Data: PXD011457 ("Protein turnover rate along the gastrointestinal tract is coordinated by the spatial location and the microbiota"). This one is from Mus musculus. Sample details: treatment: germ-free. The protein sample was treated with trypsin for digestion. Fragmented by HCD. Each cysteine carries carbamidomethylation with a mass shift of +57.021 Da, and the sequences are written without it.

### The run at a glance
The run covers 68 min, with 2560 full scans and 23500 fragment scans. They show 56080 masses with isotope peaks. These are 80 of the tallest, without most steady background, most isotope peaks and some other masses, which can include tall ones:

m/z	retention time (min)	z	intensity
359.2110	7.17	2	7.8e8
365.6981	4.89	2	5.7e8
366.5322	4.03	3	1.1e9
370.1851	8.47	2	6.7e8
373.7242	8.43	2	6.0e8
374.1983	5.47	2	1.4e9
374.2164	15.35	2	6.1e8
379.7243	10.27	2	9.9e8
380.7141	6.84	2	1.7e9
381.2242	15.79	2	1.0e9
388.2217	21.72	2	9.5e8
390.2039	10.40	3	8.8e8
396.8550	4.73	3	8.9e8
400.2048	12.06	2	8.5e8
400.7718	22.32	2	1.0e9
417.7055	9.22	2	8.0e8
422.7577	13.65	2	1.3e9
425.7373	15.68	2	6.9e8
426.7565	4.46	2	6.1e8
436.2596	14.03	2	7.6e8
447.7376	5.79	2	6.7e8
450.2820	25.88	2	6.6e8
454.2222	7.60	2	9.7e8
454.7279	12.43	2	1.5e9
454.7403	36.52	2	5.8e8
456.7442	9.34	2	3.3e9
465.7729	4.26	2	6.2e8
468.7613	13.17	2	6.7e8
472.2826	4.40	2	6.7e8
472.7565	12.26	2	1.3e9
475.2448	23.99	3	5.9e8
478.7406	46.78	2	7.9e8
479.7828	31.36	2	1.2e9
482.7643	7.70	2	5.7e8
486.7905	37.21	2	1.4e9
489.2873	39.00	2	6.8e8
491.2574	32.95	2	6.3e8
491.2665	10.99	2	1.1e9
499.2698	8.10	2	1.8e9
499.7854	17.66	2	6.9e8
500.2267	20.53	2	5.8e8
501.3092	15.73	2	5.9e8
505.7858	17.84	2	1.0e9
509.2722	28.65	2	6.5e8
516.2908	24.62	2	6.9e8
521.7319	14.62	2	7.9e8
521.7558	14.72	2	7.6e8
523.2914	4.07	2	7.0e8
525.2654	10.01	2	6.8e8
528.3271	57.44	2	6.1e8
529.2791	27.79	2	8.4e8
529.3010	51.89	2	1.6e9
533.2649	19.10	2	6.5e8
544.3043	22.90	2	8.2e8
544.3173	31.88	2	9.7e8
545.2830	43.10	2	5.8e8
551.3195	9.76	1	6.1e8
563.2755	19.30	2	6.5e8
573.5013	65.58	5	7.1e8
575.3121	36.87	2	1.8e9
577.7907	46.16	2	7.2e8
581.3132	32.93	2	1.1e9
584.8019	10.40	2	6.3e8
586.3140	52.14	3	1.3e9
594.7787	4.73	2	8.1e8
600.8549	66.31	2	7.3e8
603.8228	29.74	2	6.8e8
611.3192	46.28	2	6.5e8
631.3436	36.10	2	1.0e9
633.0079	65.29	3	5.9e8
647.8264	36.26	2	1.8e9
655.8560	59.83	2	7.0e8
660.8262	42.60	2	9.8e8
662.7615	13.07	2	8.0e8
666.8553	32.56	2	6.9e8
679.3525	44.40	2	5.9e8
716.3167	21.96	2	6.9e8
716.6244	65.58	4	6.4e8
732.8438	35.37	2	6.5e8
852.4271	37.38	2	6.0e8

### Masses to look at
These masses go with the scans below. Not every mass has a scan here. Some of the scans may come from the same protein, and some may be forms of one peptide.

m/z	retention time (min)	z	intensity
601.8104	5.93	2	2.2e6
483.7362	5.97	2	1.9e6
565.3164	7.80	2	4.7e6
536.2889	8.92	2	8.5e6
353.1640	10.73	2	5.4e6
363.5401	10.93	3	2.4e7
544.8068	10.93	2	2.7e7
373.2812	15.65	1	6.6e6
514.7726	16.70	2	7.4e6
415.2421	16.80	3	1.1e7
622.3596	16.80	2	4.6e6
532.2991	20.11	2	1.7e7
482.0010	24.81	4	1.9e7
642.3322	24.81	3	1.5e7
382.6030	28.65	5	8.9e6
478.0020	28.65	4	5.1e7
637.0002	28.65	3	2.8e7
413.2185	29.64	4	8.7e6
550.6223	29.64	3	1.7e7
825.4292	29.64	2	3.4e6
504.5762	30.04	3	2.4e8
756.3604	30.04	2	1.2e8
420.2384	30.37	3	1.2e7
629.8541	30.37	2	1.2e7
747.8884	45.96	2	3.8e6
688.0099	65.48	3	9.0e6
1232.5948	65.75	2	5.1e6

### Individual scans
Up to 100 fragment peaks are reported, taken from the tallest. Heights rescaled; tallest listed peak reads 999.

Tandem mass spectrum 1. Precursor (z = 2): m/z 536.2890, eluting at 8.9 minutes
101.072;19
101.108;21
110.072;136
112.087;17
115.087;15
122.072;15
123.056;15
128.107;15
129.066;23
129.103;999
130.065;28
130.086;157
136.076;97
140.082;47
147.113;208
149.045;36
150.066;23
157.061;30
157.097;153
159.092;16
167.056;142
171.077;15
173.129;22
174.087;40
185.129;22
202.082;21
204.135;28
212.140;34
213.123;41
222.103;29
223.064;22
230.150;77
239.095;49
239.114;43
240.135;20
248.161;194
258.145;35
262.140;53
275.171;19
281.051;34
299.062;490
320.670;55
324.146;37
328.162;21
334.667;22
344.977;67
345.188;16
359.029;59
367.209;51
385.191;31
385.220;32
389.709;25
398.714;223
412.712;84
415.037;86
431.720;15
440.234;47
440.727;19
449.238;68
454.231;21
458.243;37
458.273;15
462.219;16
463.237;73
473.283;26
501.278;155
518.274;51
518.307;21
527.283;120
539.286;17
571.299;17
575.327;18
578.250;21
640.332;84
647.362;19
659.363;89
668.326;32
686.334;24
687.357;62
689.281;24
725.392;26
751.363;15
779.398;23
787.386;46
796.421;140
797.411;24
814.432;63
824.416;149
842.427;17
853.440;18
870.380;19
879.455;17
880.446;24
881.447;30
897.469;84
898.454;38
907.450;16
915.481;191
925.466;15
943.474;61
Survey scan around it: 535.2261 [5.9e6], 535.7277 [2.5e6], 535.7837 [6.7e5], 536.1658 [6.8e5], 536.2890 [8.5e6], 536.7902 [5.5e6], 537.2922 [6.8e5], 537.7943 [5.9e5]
Peptide candidates:
#1 GVTSRWHTK [99%]
Assignments: y1 +K 147.113 | y2 +T 248.161 | y3 +H 385.220 | y4 +W 571.299 | y6 +SR 814.432 | y7 +T 915.481 | y7^2 458.243 | b2 +GV 157.097 | b3 +T 258.145 | b5 +SR 501.278 | b6 +W 687.357 | b7 +H 824.416 | b7^2 412.712 | b8 +T 925.466 | b8^2 463.237 | y1-NH3 130.086 | y3-H2O 367.209 | y6-H2O 796.421 | y6-NH3 797.411 | y6-H2O^2 398.714 | y7-H2O 897.469 | y7-NH3 898.454 | y7-H2O^2 449.238 | b3-H2O 240.135 | b8-H2O 907.450 | b8-H2O^2 454.231 | a2 129.103 | a3 230.150 | a5 473.283 | a6 659.363 | precursor-H2O^2 527.283 | HT internal 239.114 | WH internal 324.146 | TSR internal 345.188 | K immonium 101.108 | H immonium 110.072 | R-NH3 immonium 112.087 | W immonium 159.092

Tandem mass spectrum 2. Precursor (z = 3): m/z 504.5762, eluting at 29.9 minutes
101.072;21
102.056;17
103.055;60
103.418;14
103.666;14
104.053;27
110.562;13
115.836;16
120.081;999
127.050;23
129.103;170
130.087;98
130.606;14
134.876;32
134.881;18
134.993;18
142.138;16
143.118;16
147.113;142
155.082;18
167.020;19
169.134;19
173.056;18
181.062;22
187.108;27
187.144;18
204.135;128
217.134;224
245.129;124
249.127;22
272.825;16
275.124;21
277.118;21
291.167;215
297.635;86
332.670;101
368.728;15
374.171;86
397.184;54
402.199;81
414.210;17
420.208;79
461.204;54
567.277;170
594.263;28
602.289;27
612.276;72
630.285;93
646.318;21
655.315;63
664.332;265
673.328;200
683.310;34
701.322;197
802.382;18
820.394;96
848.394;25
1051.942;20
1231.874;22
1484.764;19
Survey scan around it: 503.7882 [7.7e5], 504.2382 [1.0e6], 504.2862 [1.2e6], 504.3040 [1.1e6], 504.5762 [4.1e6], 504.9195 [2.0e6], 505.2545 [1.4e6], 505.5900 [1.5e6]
Peptide candidates:
#1 EERQSAFPFESGK [99%]
Assignments: y1 +K 147.113 | y2 +G 204.135 | y3 +S 291.167 | y4 +E 420.208 | y5 +F 567.277 | y6 +P 664.332 | y6^2 332.670 | b5 630.285 | b6 +A 701.322 | b7 +F 848.394 | b12^2 683.310 | y1-H2O 129.103 | y1-NH3 130.087 | y2-NH3 187.108 | y4-H2O 402.199 | y6-H2O 646.318 | b3-H2O 397.184 | b5-H2O 612.276 | a1 102.056 | a5 602.289 | a6 673.328 | a7 820.394 | FP-CO internal 217.134 | FP internal 245.129 | FE internal 277.118 | PFE internal 374.171 | ERQ internal 414.210 | PFES internal 461.204 | Q immonium 101.072 | F immonium 120.081

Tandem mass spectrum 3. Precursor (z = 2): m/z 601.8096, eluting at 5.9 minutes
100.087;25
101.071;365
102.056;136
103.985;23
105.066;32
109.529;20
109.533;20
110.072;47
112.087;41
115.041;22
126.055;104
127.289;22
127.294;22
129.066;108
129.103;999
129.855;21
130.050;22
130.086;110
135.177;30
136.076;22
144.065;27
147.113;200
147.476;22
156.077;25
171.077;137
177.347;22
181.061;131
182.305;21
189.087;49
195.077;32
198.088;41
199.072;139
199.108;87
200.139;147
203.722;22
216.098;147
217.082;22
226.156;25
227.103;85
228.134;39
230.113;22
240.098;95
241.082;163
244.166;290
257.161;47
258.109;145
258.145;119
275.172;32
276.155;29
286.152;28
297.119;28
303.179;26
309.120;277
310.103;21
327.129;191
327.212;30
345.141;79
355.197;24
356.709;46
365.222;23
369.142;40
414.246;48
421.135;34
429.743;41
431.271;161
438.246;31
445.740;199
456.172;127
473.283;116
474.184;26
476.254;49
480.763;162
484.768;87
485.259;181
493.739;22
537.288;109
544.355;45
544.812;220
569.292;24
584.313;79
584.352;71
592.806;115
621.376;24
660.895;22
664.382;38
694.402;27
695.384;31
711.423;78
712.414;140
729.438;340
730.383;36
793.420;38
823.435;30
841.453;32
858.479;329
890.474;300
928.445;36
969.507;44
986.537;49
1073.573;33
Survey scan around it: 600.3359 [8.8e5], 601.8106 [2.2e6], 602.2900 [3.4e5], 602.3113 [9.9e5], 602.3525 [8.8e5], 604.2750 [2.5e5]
Peptide candidates:
#1 ESQEQGLRQK [99%]
Assignments: y1 +K 147.113 | y2 +Q 275.172 | y3 +R 431.271 | y4 +L 544.355 | y6 +QG 729.438 | y6^2 365.222 | y7 +E 858.479 | y7^2 429.743 | y8 +Q 986.537 | y9 +S 1073.573 | y9^2 537.288 | b2 +ES 217.082 | b3 +Q 345.141 | b4 +E 474.184 | b8 928.445 | y1-H2O 129.103 | y1-NH3 130.086 | y2-H2O 257.161 | y2-NH3 258.145 | y3-NH3 414.246 | y5-NH3 584.352 | y6-NH3 712.414 | y6-NH3^2 356.709 | y7-NH3 841.453 | y8-NH3 969.507 | y8-H2O^2 484.768 | y8-NH3^2 485.259 | b2-H2O 199.072 | b3-H2O 327.129 | b4-H2O 456.172 | a1 102.056 | a2 189.087 | precursor-H2O^2 592.806 | GLR internal 327.212 | Q immonium 101.071 | R-NH3 immonium 112.087

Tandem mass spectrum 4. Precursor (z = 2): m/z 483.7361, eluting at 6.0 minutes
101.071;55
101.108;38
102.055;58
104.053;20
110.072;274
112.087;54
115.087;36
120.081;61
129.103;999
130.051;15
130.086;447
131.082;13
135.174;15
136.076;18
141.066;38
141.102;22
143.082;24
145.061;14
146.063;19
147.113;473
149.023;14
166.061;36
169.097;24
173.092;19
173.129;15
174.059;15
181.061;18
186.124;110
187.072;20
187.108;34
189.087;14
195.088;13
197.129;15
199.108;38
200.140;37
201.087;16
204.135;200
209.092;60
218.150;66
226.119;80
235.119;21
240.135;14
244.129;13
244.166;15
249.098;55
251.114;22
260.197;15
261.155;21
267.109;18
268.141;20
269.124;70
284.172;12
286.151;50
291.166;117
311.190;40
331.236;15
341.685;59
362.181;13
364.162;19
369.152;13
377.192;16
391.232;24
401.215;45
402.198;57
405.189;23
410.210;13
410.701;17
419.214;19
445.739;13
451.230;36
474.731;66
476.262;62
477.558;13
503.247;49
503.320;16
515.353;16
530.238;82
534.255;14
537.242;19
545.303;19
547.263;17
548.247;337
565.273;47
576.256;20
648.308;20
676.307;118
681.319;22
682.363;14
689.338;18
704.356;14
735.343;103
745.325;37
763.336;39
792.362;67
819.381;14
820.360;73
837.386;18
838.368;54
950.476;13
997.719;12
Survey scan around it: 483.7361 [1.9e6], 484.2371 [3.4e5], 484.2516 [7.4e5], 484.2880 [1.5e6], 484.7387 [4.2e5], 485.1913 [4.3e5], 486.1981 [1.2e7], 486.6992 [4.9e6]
Peptide candidates:
#1 ERFDQSGK [99%]
Assignments: y1 +K 147.113 | y2 +G 204.135 | y3 +S 291.166 | y5 +DQ 534.255 | y6 +F 681.319 | y7^2 +R 419.214 | b2 +ER 286.151 | b4 +FD 548.247 | b5 +Q 676.307 | b6 +S 763.336 | b7 +G 820.360 | y1-H2O 129.103 | y1-NH3 130.086 | y2-H2O 186.124 | y2-NH3 187.108 | y4-H2O 401.215 | y4-NH3 402.198 | y7-H2O^2 410.210 | y7-NH3^2 410.701 | b2-H2O 268.141 | b2-NH3 269.124 | b4-H2O 530.238 | b6-H2O 745.325 | a1 102.055 | a5 648.308 | a6 735.343 | a7 792.362 | precursor-H2O^2 474.731 | SG internal 145.061 | RFDQ internal 547.263 | Q immonium 101.071 | K immonium 101.108 | R-NH3 immonium 112.087 | F immonium 120.081

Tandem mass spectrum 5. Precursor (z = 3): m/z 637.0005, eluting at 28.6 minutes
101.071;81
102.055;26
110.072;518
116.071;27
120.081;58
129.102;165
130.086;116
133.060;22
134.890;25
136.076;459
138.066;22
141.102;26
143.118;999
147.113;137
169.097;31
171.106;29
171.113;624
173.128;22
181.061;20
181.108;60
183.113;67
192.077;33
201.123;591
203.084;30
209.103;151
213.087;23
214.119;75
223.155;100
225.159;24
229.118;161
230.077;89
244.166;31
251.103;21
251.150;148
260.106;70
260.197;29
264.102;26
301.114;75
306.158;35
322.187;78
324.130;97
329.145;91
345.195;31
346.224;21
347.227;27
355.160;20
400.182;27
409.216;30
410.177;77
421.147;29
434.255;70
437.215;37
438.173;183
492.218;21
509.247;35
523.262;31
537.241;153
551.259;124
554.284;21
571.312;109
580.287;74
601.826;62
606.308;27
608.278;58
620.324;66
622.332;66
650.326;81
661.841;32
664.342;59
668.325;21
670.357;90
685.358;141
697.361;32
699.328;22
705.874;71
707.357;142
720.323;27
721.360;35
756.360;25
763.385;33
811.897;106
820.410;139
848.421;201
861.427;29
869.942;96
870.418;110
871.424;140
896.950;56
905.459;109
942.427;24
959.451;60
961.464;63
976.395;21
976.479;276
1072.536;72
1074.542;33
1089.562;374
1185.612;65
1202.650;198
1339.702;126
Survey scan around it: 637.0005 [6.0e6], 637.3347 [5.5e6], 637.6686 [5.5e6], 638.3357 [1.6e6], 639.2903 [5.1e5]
Peptide candidates:
#1 VAVNDAHLLQYNHRMK [99%]
Assignments: y1 +K 147.113 | y3 +RM 434.255 | y4 +H 571.312 | y5 +N 685.358 | y6 +Y 848.421 | y7 +Q 976.479 | y8 +L 1089.562 | y9 +L 1202.650 | y9^2 601.826 | y10 +H 1339.702 | y10^2 670.357 | y11^2 +A 705.874 | y12^2 +D 763.385 | y13^2 +N 820.410 | y14^2 +V 869.942 | y15^2 +A 905.459 | b2 +VA 171.113 | y1-H2O 129.102 | y1-NH3 130.086 | y4-NH3 554.284 | y5-NH3 668.325 | y7-NH3 959.451 | y8-NH3 1072.536 | y9-NH3 1185.612 | y10-NH3^2 661.841 | y11-NH3^2 697.361 | y13-NH3^2 811.897 | y14-NH3^2 861.427 | y15-NH3^2 896.950 | a2 143.118 | AH-CO internal 181.108 | AH internal 209.103 | VN internal 214.119 | HL-CO internal 223.155 | ND internal 230.077 | HL internal 251.150 | NDA internal 301.114 | AHL internal 322.187 | DAH internal 324.130 | VND internal 329.145 | AVND internal 400.182 | DAHL internal 437.215 | NDAH internal 438.173 | Q immonium 101.071 | H immonium 110.072 | Y immonium 136.076

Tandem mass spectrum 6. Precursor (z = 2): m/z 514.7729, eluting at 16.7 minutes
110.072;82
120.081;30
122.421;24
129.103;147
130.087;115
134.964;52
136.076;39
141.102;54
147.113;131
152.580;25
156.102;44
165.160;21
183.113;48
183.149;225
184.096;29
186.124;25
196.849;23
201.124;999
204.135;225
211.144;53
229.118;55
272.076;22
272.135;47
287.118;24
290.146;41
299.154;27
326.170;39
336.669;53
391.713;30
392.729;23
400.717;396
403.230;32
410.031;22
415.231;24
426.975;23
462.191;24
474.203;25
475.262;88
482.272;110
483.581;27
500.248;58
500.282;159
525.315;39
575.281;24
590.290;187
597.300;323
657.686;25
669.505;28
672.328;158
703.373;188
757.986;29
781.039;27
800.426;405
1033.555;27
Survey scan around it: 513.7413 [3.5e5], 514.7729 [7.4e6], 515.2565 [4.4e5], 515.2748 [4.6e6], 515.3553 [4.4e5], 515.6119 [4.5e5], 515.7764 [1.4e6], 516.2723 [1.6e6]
Peptide candidates:
#1 DIPLDRN[Deamidated]GK [98%]
Assignments: y1 +K 147.113 | y2 +G 204.135 | y4 +RN[Deamidated] 475.262 | y5 +D 590.290 | y6 +L 703.373 | y7 +P 800.426 | y7^2 400.717 | b2 +DI 229.118 | b3 +P 326.170 | y1-H2O 129.103 | y1-NH3 130.087 | y2-H2O 186.124 | y7-H2O^2 391.713 | a2 201.124 | IP-CO internal 183.149 | IP internal 211.144 | DR internal 272.135 | PLDR internal 482.272 | LDRN[Deamidated] internal 500.248 | PLDRN[Deamidated] internal 597.300

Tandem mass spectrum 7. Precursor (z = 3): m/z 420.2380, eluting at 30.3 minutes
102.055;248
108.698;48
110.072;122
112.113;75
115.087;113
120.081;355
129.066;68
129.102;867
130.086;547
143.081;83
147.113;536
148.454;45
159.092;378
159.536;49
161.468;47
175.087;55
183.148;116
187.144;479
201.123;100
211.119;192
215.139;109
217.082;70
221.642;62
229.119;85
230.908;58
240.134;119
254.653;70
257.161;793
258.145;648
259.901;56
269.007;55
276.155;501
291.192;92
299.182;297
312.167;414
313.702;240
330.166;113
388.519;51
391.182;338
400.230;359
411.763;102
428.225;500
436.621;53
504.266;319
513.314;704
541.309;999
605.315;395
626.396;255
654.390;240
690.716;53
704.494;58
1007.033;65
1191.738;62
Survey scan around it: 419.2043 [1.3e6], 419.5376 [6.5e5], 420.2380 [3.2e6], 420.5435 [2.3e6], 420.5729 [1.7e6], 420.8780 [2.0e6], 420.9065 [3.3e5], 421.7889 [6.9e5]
Peptide candidates:
#1 AARELLTLDEK [99%]
Assignments: y1 +K 147.113 | y2 +E 276.155 | y3 +D 391.182 | y4 +L 504.266 | y5 +T 605.315 | b2 +AA 143.081 | b3 +R 299.182 | b4 +E 428.225 | b5 +L 541.309 | b6 +L 654.390 | y1-H2O 129.102 | y1-NH3 130.086 | y2-H2O 258.145 | a2 115.087 | a4 400.230 | a5 513.314 | a6 626.396 | LT-CO internal 187.144 | LD-CO internal 201.123 | LT internal 215.139 | LD internal 229.119 | TLD internal 330.166 | E immonium 102.055

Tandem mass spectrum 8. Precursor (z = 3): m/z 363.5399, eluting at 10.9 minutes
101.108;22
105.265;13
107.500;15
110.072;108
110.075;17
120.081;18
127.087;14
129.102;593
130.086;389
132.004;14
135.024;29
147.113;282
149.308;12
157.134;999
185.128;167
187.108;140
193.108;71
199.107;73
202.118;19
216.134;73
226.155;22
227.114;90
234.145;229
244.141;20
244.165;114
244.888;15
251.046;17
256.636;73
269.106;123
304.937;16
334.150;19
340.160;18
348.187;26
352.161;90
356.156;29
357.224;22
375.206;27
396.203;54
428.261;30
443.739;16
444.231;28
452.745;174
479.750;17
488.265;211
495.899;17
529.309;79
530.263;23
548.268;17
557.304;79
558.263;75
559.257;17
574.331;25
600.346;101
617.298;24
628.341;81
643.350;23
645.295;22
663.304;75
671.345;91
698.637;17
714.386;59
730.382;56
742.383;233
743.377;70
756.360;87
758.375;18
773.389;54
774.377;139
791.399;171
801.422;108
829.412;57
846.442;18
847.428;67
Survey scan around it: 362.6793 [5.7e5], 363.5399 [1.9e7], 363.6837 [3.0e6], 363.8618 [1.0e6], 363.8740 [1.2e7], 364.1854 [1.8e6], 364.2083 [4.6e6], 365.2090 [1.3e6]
Peptide candidates:
#1 LAISREANSK [99%]
Assignments: y1 +K 147.113 | y2 +S 234.145 | y3 +N 348.187 | y5 +EA 548.268 | y7 +SR 791.399 | y7^2 396.203 | y8^2 +I 452.745 | y9^2 +A 488.265 | b2 +LA 185.128 | y1-H2O 129.102 | y1-NH3 130.086 | y2-H2O 216.134 | y7-H2O 773.389 | y7-NH3 774.377 | y8-H2O^2 443.739 | y8-NH3^2 444.231 | y9-NH3^2 479.750 | a2 157.134 | SR internal 244.141 | ISR internal 357.224 | AISR internal 428.261 | K immonium 101.108

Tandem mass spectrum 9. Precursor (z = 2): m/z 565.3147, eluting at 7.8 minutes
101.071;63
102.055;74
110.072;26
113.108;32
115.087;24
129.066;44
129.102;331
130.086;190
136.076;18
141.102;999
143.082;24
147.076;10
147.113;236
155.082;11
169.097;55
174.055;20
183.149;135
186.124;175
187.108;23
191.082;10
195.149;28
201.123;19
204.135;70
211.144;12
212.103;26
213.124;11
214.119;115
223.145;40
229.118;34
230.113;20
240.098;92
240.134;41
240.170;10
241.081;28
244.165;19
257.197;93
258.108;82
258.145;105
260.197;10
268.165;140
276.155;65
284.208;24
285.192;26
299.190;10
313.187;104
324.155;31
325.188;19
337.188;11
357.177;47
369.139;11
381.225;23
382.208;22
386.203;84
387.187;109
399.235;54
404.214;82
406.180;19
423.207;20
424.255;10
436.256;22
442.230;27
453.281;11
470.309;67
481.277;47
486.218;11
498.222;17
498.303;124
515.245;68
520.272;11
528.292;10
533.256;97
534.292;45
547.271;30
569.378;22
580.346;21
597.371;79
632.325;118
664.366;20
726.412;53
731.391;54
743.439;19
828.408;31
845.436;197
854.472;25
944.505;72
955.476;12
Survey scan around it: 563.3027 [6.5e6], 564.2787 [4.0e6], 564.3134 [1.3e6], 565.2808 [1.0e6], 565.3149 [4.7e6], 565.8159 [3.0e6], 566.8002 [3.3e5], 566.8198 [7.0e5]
Peptide candidates:
#1 EKEKDQKPK [20%]
#2 SIQRQIQEK [15%]
#3 another sequence or form [65%]
More than one peptide fits the precursor and some of the fragments.
Assignments, assuming the first: y1 +K 147.113 | y2 +P 244.165 | y6 743.439 | b2 +EK 258.145 | b3 +E 387.187 | y1-H2O 129.102 | y1-NH3 130.086 | y6-NH3 726.412 | y7-H2O 854.472 | b2-H2O 240.134 | a1 102.055 | Q immonium 101.071

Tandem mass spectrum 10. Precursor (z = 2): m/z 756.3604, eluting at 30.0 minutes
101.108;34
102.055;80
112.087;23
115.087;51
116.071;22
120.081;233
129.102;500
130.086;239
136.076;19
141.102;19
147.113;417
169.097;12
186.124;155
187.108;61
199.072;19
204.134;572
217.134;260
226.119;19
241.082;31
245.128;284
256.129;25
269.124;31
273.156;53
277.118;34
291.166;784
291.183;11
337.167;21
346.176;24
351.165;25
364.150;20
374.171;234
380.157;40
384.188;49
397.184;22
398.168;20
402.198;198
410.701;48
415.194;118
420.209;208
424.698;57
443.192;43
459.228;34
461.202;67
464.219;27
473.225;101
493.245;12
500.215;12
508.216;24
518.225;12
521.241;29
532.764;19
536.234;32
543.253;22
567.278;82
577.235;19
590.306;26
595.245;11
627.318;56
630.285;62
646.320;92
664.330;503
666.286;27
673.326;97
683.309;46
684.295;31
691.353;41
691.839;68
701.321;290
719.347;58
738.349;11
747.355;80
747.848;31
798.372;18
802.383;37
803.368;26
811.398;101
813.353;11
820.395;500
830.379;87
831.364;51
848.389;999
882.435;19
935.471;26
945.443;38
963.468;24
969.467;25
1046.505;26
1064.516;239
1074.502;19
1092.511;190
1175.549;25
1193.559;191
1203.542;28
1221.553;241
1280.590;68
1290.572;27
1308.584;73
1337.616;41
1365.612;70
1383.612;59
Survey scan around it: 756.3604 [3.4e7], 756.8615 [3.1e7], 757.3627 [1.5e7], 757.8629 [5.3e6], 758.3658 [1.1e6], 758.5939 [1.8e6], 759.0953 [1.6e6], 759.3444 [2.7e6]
Same neutral mass as scan 2, at another charge and at about the same time. Recurring here: that scan's b7, b12^2, y1, y2, y3, y4, y5 and y6.
Peptide candidates:
#1 EERQSAFPFESGK [99%]
Assignments: y1 +K 147.113 | y2 +G 204.134 | y3 +S 291.166 | y4 +E 420.209 | y5 +F 567.278 | y6 +P 664.330 | y7 +F 811.398 | y8 +A 882.435 | y9 +S 969.467 | y11^2 +RQ 627.318 | y12^2 +E 691.839 | b3 +EER 415.194 | b4 +Q 543.253 | b5 +S 630.285 | b6 +A 701.321 | b6^2 351.165 | b7 +F 848.389 | b7^2 424.698 | b8 +P 945.443 | b8^2 473.225 | b9 +F 1092.511 | b10 +E 1221.553 | b11 +S 1308.584 | b12 +G 1365.612 | b12^2 683.309 | y1-H2O 129.102 | y1-NH3 130.086 | y2-H2O 186.124 | y2-NH3 187.108 | y3-H2O 273.156 | y4-H2O 402.198 | y6-H2O 646.320 | b2-H2O 241.082 | b3-H2O 397.184 | b3-NH3 398.168 | b6-NH3 684.295 | b7-H2O 830.379 | b7-NH3 831.364 | b8-H2O^2 464.219 | b9-H2O 1074.502 | b10-H2O 1203.542 | b11-H2O 1290.572 | a1 102.055 | a6 673.326 | a7 820.395 | a9 1064.516 | a10 1193.559 | a11 1280.590 | a12 1337.616 | precursor-H2O^2 747.355 | precursor-NH3^2 747.848 | FP-CO internal 217.134 | FP internal 245.128 | FE internal 277.118 | FES internal 364.150 | PFE internal 374.171 | PFES internal 461.202 | PFESG internal 518.225 | FPFE internal 521.241 | K immonium 101.108 | R-NH3 immonium 112.087 | F immonium 120.081

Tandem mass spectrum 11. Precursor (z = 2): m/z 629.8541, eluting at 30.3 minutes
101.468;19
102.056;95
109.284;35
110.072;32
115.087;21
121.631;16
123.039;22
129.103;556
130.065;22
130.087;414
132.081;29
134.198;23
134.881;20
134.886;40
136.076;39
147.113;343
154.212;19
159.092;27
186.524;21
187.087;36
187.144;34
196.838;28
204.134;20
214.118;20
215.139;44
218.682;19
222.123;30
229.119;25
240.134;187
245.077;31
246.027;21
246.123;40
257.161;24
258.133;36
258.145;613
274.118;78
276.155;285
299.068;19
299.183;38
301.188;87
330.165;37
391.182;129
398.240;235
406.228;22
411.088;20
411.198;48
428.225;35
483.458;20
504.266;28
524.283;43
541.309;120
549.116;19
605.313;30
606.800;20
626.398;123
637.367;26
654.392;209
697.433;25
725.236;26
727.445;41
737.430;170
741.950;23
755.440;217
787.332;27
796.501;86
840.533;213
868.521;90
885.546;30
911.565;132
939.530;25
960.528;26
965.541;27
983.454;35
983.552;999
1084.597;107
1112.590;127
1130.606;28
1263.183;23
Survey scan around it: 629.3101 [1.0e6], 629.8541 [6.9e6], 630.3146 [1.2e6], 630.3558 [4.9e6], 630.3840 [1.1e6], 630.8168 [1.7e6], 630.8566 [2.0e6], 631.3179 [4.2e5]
The same neutral mass as scan 7, in a different charge state and at about the same time. The peaks in common include scan 7's b4, b5, b6, y1, y2, y3, y4 and y5.
Peptide candidates:
#1 AARELLTLDEK [99%]
Assignments: y1 +K 147.113 | y2 +E 276.155 | y3 +D 391.182 | y4 +L 504.266 | y5 +T 605.313 | y8 +ELL 960.528 | b3 +AAR 299.183 | b4 +E 428.225 | b5 +L 541.309 | b6 +L 654.392 | b7 +T 755.440 | b8 +L 868.521 | b9 +D 983.552 | b10 +E 1112.590 | y1-H2O 129.103 | y1-NH3 130.087 | y2-H2O 258.145 | b4-NH3 411.198 | b5-NH3 524.283 | b6-NH3 637.367 | b7-H2O 737.430 | b9-H2O 965.541 | a2 115.087 | a6 626.398 | a7 727.445 | a8 840.533 | a10 1084.597 | LT-CO internal 187.144 | LT internal 215.139 | LD internal 229.119 | DE internal 245.077 | TLD internal 330.165 | E immonium 102.056

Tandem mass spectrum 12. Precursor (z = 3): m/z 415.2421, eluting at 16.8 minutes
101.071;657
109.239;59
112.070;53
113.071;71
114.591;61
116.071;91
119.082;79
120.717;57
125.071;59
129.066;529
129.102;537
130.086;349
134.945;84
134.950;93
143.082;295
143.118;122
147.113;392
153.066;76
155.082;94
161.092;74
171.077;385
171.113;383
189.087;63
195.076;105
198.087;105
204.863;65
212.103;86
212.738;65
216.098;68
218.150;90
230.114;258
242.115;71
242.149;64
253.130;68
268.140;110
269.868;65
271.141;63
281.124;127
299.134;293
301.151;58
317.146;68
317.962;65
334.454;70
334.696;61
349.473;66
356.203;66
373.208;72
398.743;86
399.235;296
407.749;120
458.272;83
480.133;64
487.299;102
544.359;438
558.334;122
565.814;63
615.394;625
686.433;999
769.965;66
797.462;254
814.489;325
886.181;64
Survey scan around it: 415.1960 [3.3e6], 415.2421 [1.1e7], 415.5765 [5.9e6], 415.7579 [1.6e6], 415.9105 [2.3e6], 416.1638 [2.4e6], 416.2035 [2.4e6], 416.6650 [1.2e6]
Peptide candidates:
#1 IGASTQAAQRLK [99%]
Assignments: y1 +K 147.113 | y4 +QRL 544.359 | y5 +A 615.394 | y6 +A 686.433 | y7 +Q 814.489 | y7^2 407.749 | y8^2 +T 458.272 | y11^2 +GAS 565.814 | b2 +IG 171.113 | b3 +A 242.149 | y1-H2O 129.102 | y1-NH3 130.086 | y7-NH3 797.462 | y7-NH3^2 399.235 | a2 143.118 | GA internal 129.066 | AA internal 143.082 | ST-CO internal 161.092 | ST-H2O internal 171.077 | ST internal 189.087 | GAS-H2O internal 198.087 | TQ-H2O internal 212.103 | GAS internal 216.098 | TQ internal 230.114 | QAA internal 271.141 | STQ-H2O internal 299.134 | TQA internal 301.151 | STQ internal 317.146 | AQR internal 356.203 | Q immonium 101.071

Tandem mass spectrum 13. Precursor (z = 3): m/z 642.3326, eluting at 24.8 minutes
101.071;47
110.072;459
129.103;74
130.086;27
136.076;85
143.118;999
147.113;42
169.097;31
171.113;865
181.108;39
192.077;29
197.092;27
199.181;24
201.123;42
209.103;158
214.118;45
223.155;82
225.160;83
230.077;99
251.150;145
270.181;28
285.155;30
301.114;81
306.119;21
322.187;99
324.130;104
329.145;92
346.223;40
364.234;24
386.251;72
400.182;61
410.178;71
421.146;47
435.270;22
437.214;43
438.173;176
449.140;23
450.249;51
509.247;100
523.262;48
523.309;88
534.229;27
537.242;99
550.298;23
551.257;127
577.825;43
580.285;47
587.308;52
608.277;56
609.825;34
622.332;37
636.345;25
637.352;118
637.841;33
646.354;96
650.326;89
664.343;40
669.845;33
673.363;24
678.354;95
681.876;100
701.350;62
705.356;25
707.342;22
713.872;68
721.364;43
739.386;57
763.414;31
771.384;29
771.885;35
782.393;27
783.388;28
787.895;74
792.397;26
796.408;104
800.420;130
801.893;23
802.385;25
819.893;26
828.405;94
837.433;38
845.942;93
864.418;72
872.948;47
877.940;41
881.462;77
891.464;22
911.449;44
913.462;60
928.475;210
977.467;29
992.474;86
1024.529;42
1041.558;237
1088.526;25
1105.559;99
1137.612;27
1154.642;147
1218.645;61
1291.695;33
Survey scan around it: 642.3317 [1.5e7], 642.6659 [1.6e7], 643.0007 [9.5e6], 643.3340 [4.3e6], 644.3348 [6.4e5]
Compared with scan 5, the neutral mass is about 16.00 Da heavier. The peaks in common include scan 5's b2 and y1. Moved by the same mass: scan 5's y3 to 450.249, y4 to 587.308, y5 to 701.350, y6 to 864.418, y7 to 992.474.
Peptide candidates:
#1 VAVNDAHLLQYNHRM[Oxidation]K [99%]
Assignments: y1 +K 147.113 | y3 +RM[Oxidation] 450.249 | y4 +H 587.308 | y5 +N 701.350 | y6 +Y 864.418 | y7 +Q 992.474 | y8 +L 1105.559 | y9 +L 1218.645 | y9^2 609.825 | y10^2 +H 678.354 | y11^2 +A 713.872 | y12^2 +D 771.384 | y13^2 +N 828.405 | y14^2 +V 877.940 | y15^2 +A 913.462 | b2 +VA 171.113 | b3 +V 270.181 | b7 707.342 | b12^2 669.845 | y1-H2O 129.103 | y1-NH3 130.086 | y3-CH4SO 386.251 | y4-CH4SO 523.309 | y5-CH4SO 637.352 | y6-CH4SO 800.420 | y7-CH4SO 928.475 | y8-CH4SO 1041.558 | y8-NH3 1088.526 | y9-CH4SO 1154.642 | y9-CH4SO^2 577.825 | y10-CH4SO 1291.695 | y10-CH4SO^2 646.354 | y11-CH4SO^2 681.876 | y11-NH3^2 705.356 | y12-CH4SO^2 739.386 | y13-CH4SO^2 796.408 | y13-NH3^2 819.893 | y14-CH4SO^2 845.942 | y15-CH4SO^2 881.462 | a2 143.118 | AH-CO internal 181.108 | AH internal 209.103 | VN internal 214.118 | HL-CO internal 223.155 | ND internal 230.077 | HL internal 251.150 | AVN internal 285.155 | NDA internal 301.114 | AHL internal 322.187 | DAH internal 324.130 | VND internal 329.145 | HLL internal 364.234 | AVND internal 400.182 | AHLL internal 435.270 | DAHL internal 437.214 | NDAH internal 438.173 | Q immonium 101.071 | H immonium 110.072 | Y immonium 136.076 | y12^2+i 771.885

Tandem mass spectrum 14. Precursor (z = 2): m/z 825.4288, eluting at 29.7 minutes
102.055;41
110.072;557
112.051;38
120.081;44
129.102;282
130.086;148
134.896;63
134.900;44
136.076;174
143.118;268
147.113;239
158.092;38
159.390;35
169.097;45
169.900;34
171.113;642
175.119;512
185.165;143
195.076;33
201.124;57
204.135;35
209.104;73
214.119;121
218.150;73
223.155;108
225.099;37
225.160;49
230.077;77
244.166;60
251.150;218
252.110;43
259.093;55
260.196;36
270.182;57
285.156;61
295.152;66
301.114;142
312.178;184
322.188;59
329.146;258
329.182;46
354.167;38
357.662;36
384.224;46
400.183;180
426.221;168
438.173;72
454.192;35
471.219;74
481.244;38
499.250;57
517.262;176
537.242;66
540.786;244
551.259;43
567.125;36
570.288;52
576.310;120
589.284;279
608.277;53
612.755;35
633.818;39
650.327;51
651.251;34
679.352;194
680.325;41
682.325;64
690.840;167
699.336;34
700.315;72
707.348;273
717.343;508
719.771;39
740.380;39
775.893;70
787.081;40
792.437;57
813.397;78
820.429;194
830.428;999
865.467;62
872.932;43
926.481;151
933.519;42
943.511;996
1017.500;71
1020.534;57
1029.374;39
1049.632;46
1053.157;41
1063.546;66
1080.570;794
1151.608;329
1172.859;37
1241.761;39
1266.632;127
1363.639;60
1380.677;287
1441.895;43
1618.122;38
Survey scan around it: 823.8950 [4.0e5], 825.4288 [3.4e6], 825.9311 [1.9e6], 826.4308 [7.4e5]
Against scan 5, the neutral mass is about 259.14 Da lighter. Shared peaks include scan 5's b2. Shifted by that mass: that scan's y3 to 175.119 (y1 here), y4 to 312.178 (y2 here), y5 to 426.221 (y3 here), y6 to 589.284 (y4 here), y7 to 717.343 (y5 here).
Peptide candidates:
#1 VAVNDAHLLQYNHR [99%]
Assignments: y1 +R 175.119 | y2 +H 312.178 | y3 +N 426.221 | y4 +Y 589.284 | y5 +Q 717.343 | y6 +L 830.428 | y7 +L 943.511 | y8 +H 1080.570 | y8^2 540.786 | y9 +A 1151.608 | y9^2 576.310 | y10 +D 1266.632 | y10^2 633.818 | y11 +N 1380.677 | y11^2 690.840 | y12^2 +V 740.380 | y13^2 +A 775.893 | b2 +VA 171.113 | b3 +V 270.182 | b4 +N 384.224 | b5 +D 499.250 | b6 +A 570.288 | b7 +H 707.348 | b8 +L 820.429 | b9 +L 933.519 | y1-NH3 158.092 | y2-NH3 295.152 | y5-NH3 700.315 | y6-NH3 813.397 | y7-NH3 926.481 | y8-NH3 1063.546 | y11-NH3 1363.639 | y11-NH3^2 682.325 | b5-H2O 481.244 | a2 143.118 | a7 679.352 | a8 792.437 | AH internal 209.104 | VN internal 214.119 | HL-CO internal 223.155 | ND internal 230.077 | HL internal 251.150 | NH internal 252.110 | AVN internal 285.156 | NDA internal 301.114 | AHL internal 322.188 | VND internal 329.146 | AVND internal 400.183 | NDAH internal 438.173 | H immonium 110.072 | Y immonium 136.076

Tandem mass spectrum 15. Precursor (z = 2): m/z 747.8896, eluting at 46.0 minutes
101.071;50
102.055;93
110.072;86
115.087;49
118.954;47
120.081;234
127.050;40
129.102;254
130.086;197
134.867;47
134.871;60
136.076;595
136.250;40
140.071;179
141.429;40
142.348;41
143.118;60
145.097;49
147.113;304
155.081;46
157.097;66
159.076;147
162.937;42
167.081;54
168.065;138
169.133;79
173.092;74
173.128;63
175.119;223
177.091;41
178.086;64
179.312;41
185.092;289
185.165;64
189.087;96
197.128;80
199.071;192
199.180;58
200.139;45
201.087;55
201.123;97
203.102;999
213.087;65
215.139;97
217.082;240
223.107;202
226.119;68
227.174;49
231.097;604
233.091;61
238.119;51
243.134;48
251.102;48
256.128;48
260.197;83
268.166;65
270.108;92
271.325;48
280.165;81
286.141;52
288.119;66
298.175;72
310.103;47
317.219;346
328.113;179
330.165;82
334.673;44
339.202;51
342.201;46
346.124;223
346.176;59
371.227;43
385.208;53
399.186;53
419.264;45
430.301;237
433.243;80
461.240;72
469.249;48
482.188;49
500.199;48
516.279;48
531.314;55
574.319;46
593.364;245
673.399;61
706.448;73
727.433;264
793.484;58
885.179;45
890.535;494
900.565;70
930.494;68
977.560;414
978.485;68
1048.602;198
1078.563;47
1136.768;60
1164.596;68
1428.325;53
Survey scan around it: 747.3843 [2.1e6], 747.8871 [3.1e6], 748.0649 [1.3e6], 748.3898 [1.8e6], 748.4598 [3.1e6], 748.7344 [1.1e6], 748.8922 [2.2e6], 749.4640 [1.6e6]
Peptide candidates:
#1 TEDTASPSIYIGLK [99%]
Assignments: y1 +K 147.113 | y2 +L 260.197 | y3 +G 317.219 | y4 +I 430.301 | y5 +Y 593.364 | y6 +I 706.448 | y7 +S 793.484 | y8 +P 890.535 | y9 +S 977.560 | y10 +A 1048.602 | b2 +TE 231.097 | b3 +D 346.124 | y1-H2O 129.102 | y1-NH3 130.086 | b2-H2O 213.087 | b3-H2O 328.113 | b5-H2O 500.199 | a2 203.102 | TA-CO internal 145.097 | TA-H2O internal 155.081 | SP-CO internal 157.097 | AS internal 159.076 | SP-H2O internal 167.081 | TA internal 173.092 | SI-CO internal 173.128 | SP internal 185.092 | DT-CO internal 189.087 | DT-H2O internal 199.071 | SI internal 201.123 | DT internal 217.082 | ASP-H2O internal 238.119 | ASP internal 256.128 | DTA-H2O internal 270.108 | PSI-H2O internal 280.165 | DTA internal 288.119 | PSI internal 298.175 | SPSI internal 385.208 | PSIY internal 461.240 | PSIYI internal 574.319 | E immonium 102.055 | Y immonium 136.076

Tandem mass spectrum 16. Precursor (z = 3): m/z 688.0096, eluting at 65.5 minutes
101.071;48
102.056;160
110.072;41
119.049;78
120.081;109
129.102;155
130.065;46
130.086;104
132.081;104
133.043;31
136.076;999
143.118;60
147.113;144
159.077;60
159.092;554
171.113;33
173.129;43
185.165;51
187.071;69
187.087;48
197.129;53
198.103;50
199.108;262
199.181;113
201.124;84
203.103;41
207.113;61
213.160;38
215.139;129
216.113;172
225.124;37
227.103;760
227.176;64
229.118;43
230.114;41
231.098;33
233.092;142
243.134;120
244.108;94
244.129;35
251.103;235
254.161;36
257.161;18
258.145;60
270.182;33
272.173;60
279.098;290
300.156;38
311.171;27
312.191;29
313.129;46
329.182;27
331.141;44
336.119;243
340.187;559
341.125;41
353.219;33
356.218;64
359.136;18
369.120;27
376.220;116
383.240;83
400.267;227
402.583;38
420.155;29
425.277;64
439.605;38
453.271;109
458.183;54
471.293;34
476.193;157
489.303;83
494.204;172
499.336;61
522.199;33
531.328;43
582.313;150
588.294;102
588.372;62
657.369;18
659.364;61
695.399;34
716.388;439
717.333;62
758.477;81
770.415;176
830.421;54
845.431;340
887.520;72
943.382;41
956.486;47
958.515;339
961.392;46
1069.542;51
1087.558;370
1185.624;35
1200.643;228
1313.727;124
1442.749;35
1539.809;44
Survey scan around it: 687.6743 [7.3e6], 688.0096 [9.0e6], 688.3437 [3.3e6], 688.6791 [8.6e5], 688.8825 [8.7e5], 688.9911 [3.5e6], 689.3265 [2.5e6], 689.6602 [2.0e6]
Peptide candidates:
#1 YDGWPELLELEGCVPRK as its M+1 isotope [99%]
Assignments: y1 +K 147.113 | y3 +PR 400.267 | y4 +V 499.336 | y5 +C 659.364 | y6 +G 716.388 | y7 +E 845.431 | y8 +L 958.515 | y9 +E 1087.558 | y10 +L 1200.643 | y11 +L 1313.727 | y11^2 657.369 | y13 +PE 1539.809 | y13^2 770.415 | b2 +YD 279.098 | b3 +G 336.119 | b4 +W 522.199 | y1-H2O 129.102 | y1-NH3 130.086 | y3-NH3 383.240 | y9-H2O 1069.542 | a2 251.103 | a4 494.204 | EG-CO internal 159.077 | EG internal 187.071 | VP internal 197.129 | PE-CO internal 199.108 | LL-CO internal 199.181 | EL-CO internal 215.139 | GW-CO internal 216.113 | EL-H2O internal 225.124 | PE internal 227.103 | LL internal 227.176 | EL internal 243.134 | GW internal 244.108 | PR internal 254.161 | LEG internal 300.156 | PEL internal 340.187 | ELL internal 356.218 | DGW internal 359.136 | PELL internal 453.271 | PELLE internal 582.313 | PELLEL internal 695.399 | E immonium 102.056 | C(cam) immonium 133.043 | Y immonium 136.076 | W immonium 159.092

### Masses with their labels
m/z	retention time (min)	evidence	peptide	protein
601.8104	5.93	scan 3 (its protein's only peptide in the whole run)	ESQEQGLRQK	Hip1r (rests on one peptide)
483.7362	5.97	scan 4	ERFDQSGK	Tppp
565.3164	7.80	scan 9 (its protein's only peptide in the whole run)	EKEKDQKPK (only a guess)	Spen, if the peptide is right (rests on one peptide)
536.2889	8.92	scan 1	GVTSRWHTK	Rpl3 (or a close relative)
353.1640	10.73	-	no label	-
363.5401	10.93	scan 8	LAISREANSK	Pacsin2
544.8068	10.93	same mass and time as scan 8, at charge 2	LAISREANSK	Pacsin2
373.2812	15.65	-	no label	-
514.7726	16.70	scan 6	DIPLDRN[Deamidated]GK	Akr1e2
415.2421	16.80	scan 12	IGASTQAAQRLK	Ces1d
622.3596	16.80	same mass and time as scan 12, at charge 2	IGASTQAAQRLK	Ces1d
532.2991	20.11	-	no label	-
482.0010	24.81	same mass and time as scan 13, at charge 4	VAVNDAHLLQYNHRM[Oxidation]K	Lgals3
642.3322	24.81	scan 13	VAVNDAHLLQYNHRM[Oxidation]K	Lgals3
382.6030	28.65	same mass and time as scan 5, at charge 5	VAVNDAHLLQYNHRMK	Lgals3
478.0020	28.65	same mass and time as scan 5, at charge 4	VAVNDAHLLQYNHRMK	Lgals3
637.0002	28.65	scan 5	VAVNDAHLLQYNHRMK	Lgals3
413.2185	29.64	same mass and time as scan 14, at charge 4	VAVNDAHLLQYNHR	Lgals3
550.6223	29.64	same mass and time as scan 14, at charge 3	VAVNDAHLLQYNHR	Lgals3
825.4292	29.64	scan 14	VAVNDAHLLQYNHR	Lgals3
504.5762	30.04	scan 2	EERQSAFPFESGK	Lgals3
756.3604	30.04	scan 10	EERQSAFPFESGK	Lgals3
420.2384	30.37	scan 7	AARELLTLDEK	Rps9
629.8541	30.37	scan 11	AARELLTLDEK	Rps9
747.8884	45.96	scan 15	TEDTASPSIYIGLK	Trim16
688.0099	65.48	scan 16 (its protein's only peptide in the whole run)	YDGWPELLELEGCVPRK as its M+1 isotope	Fam3d (rests on one peptide)
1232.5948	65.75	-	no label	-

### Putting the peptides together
- Scans 2, 5, 10, 13 and 14: 3 peptides of Galectin-3 (Lgals3, P16110). These scans cover residues 198-210 and 225-240 of its 264 residues.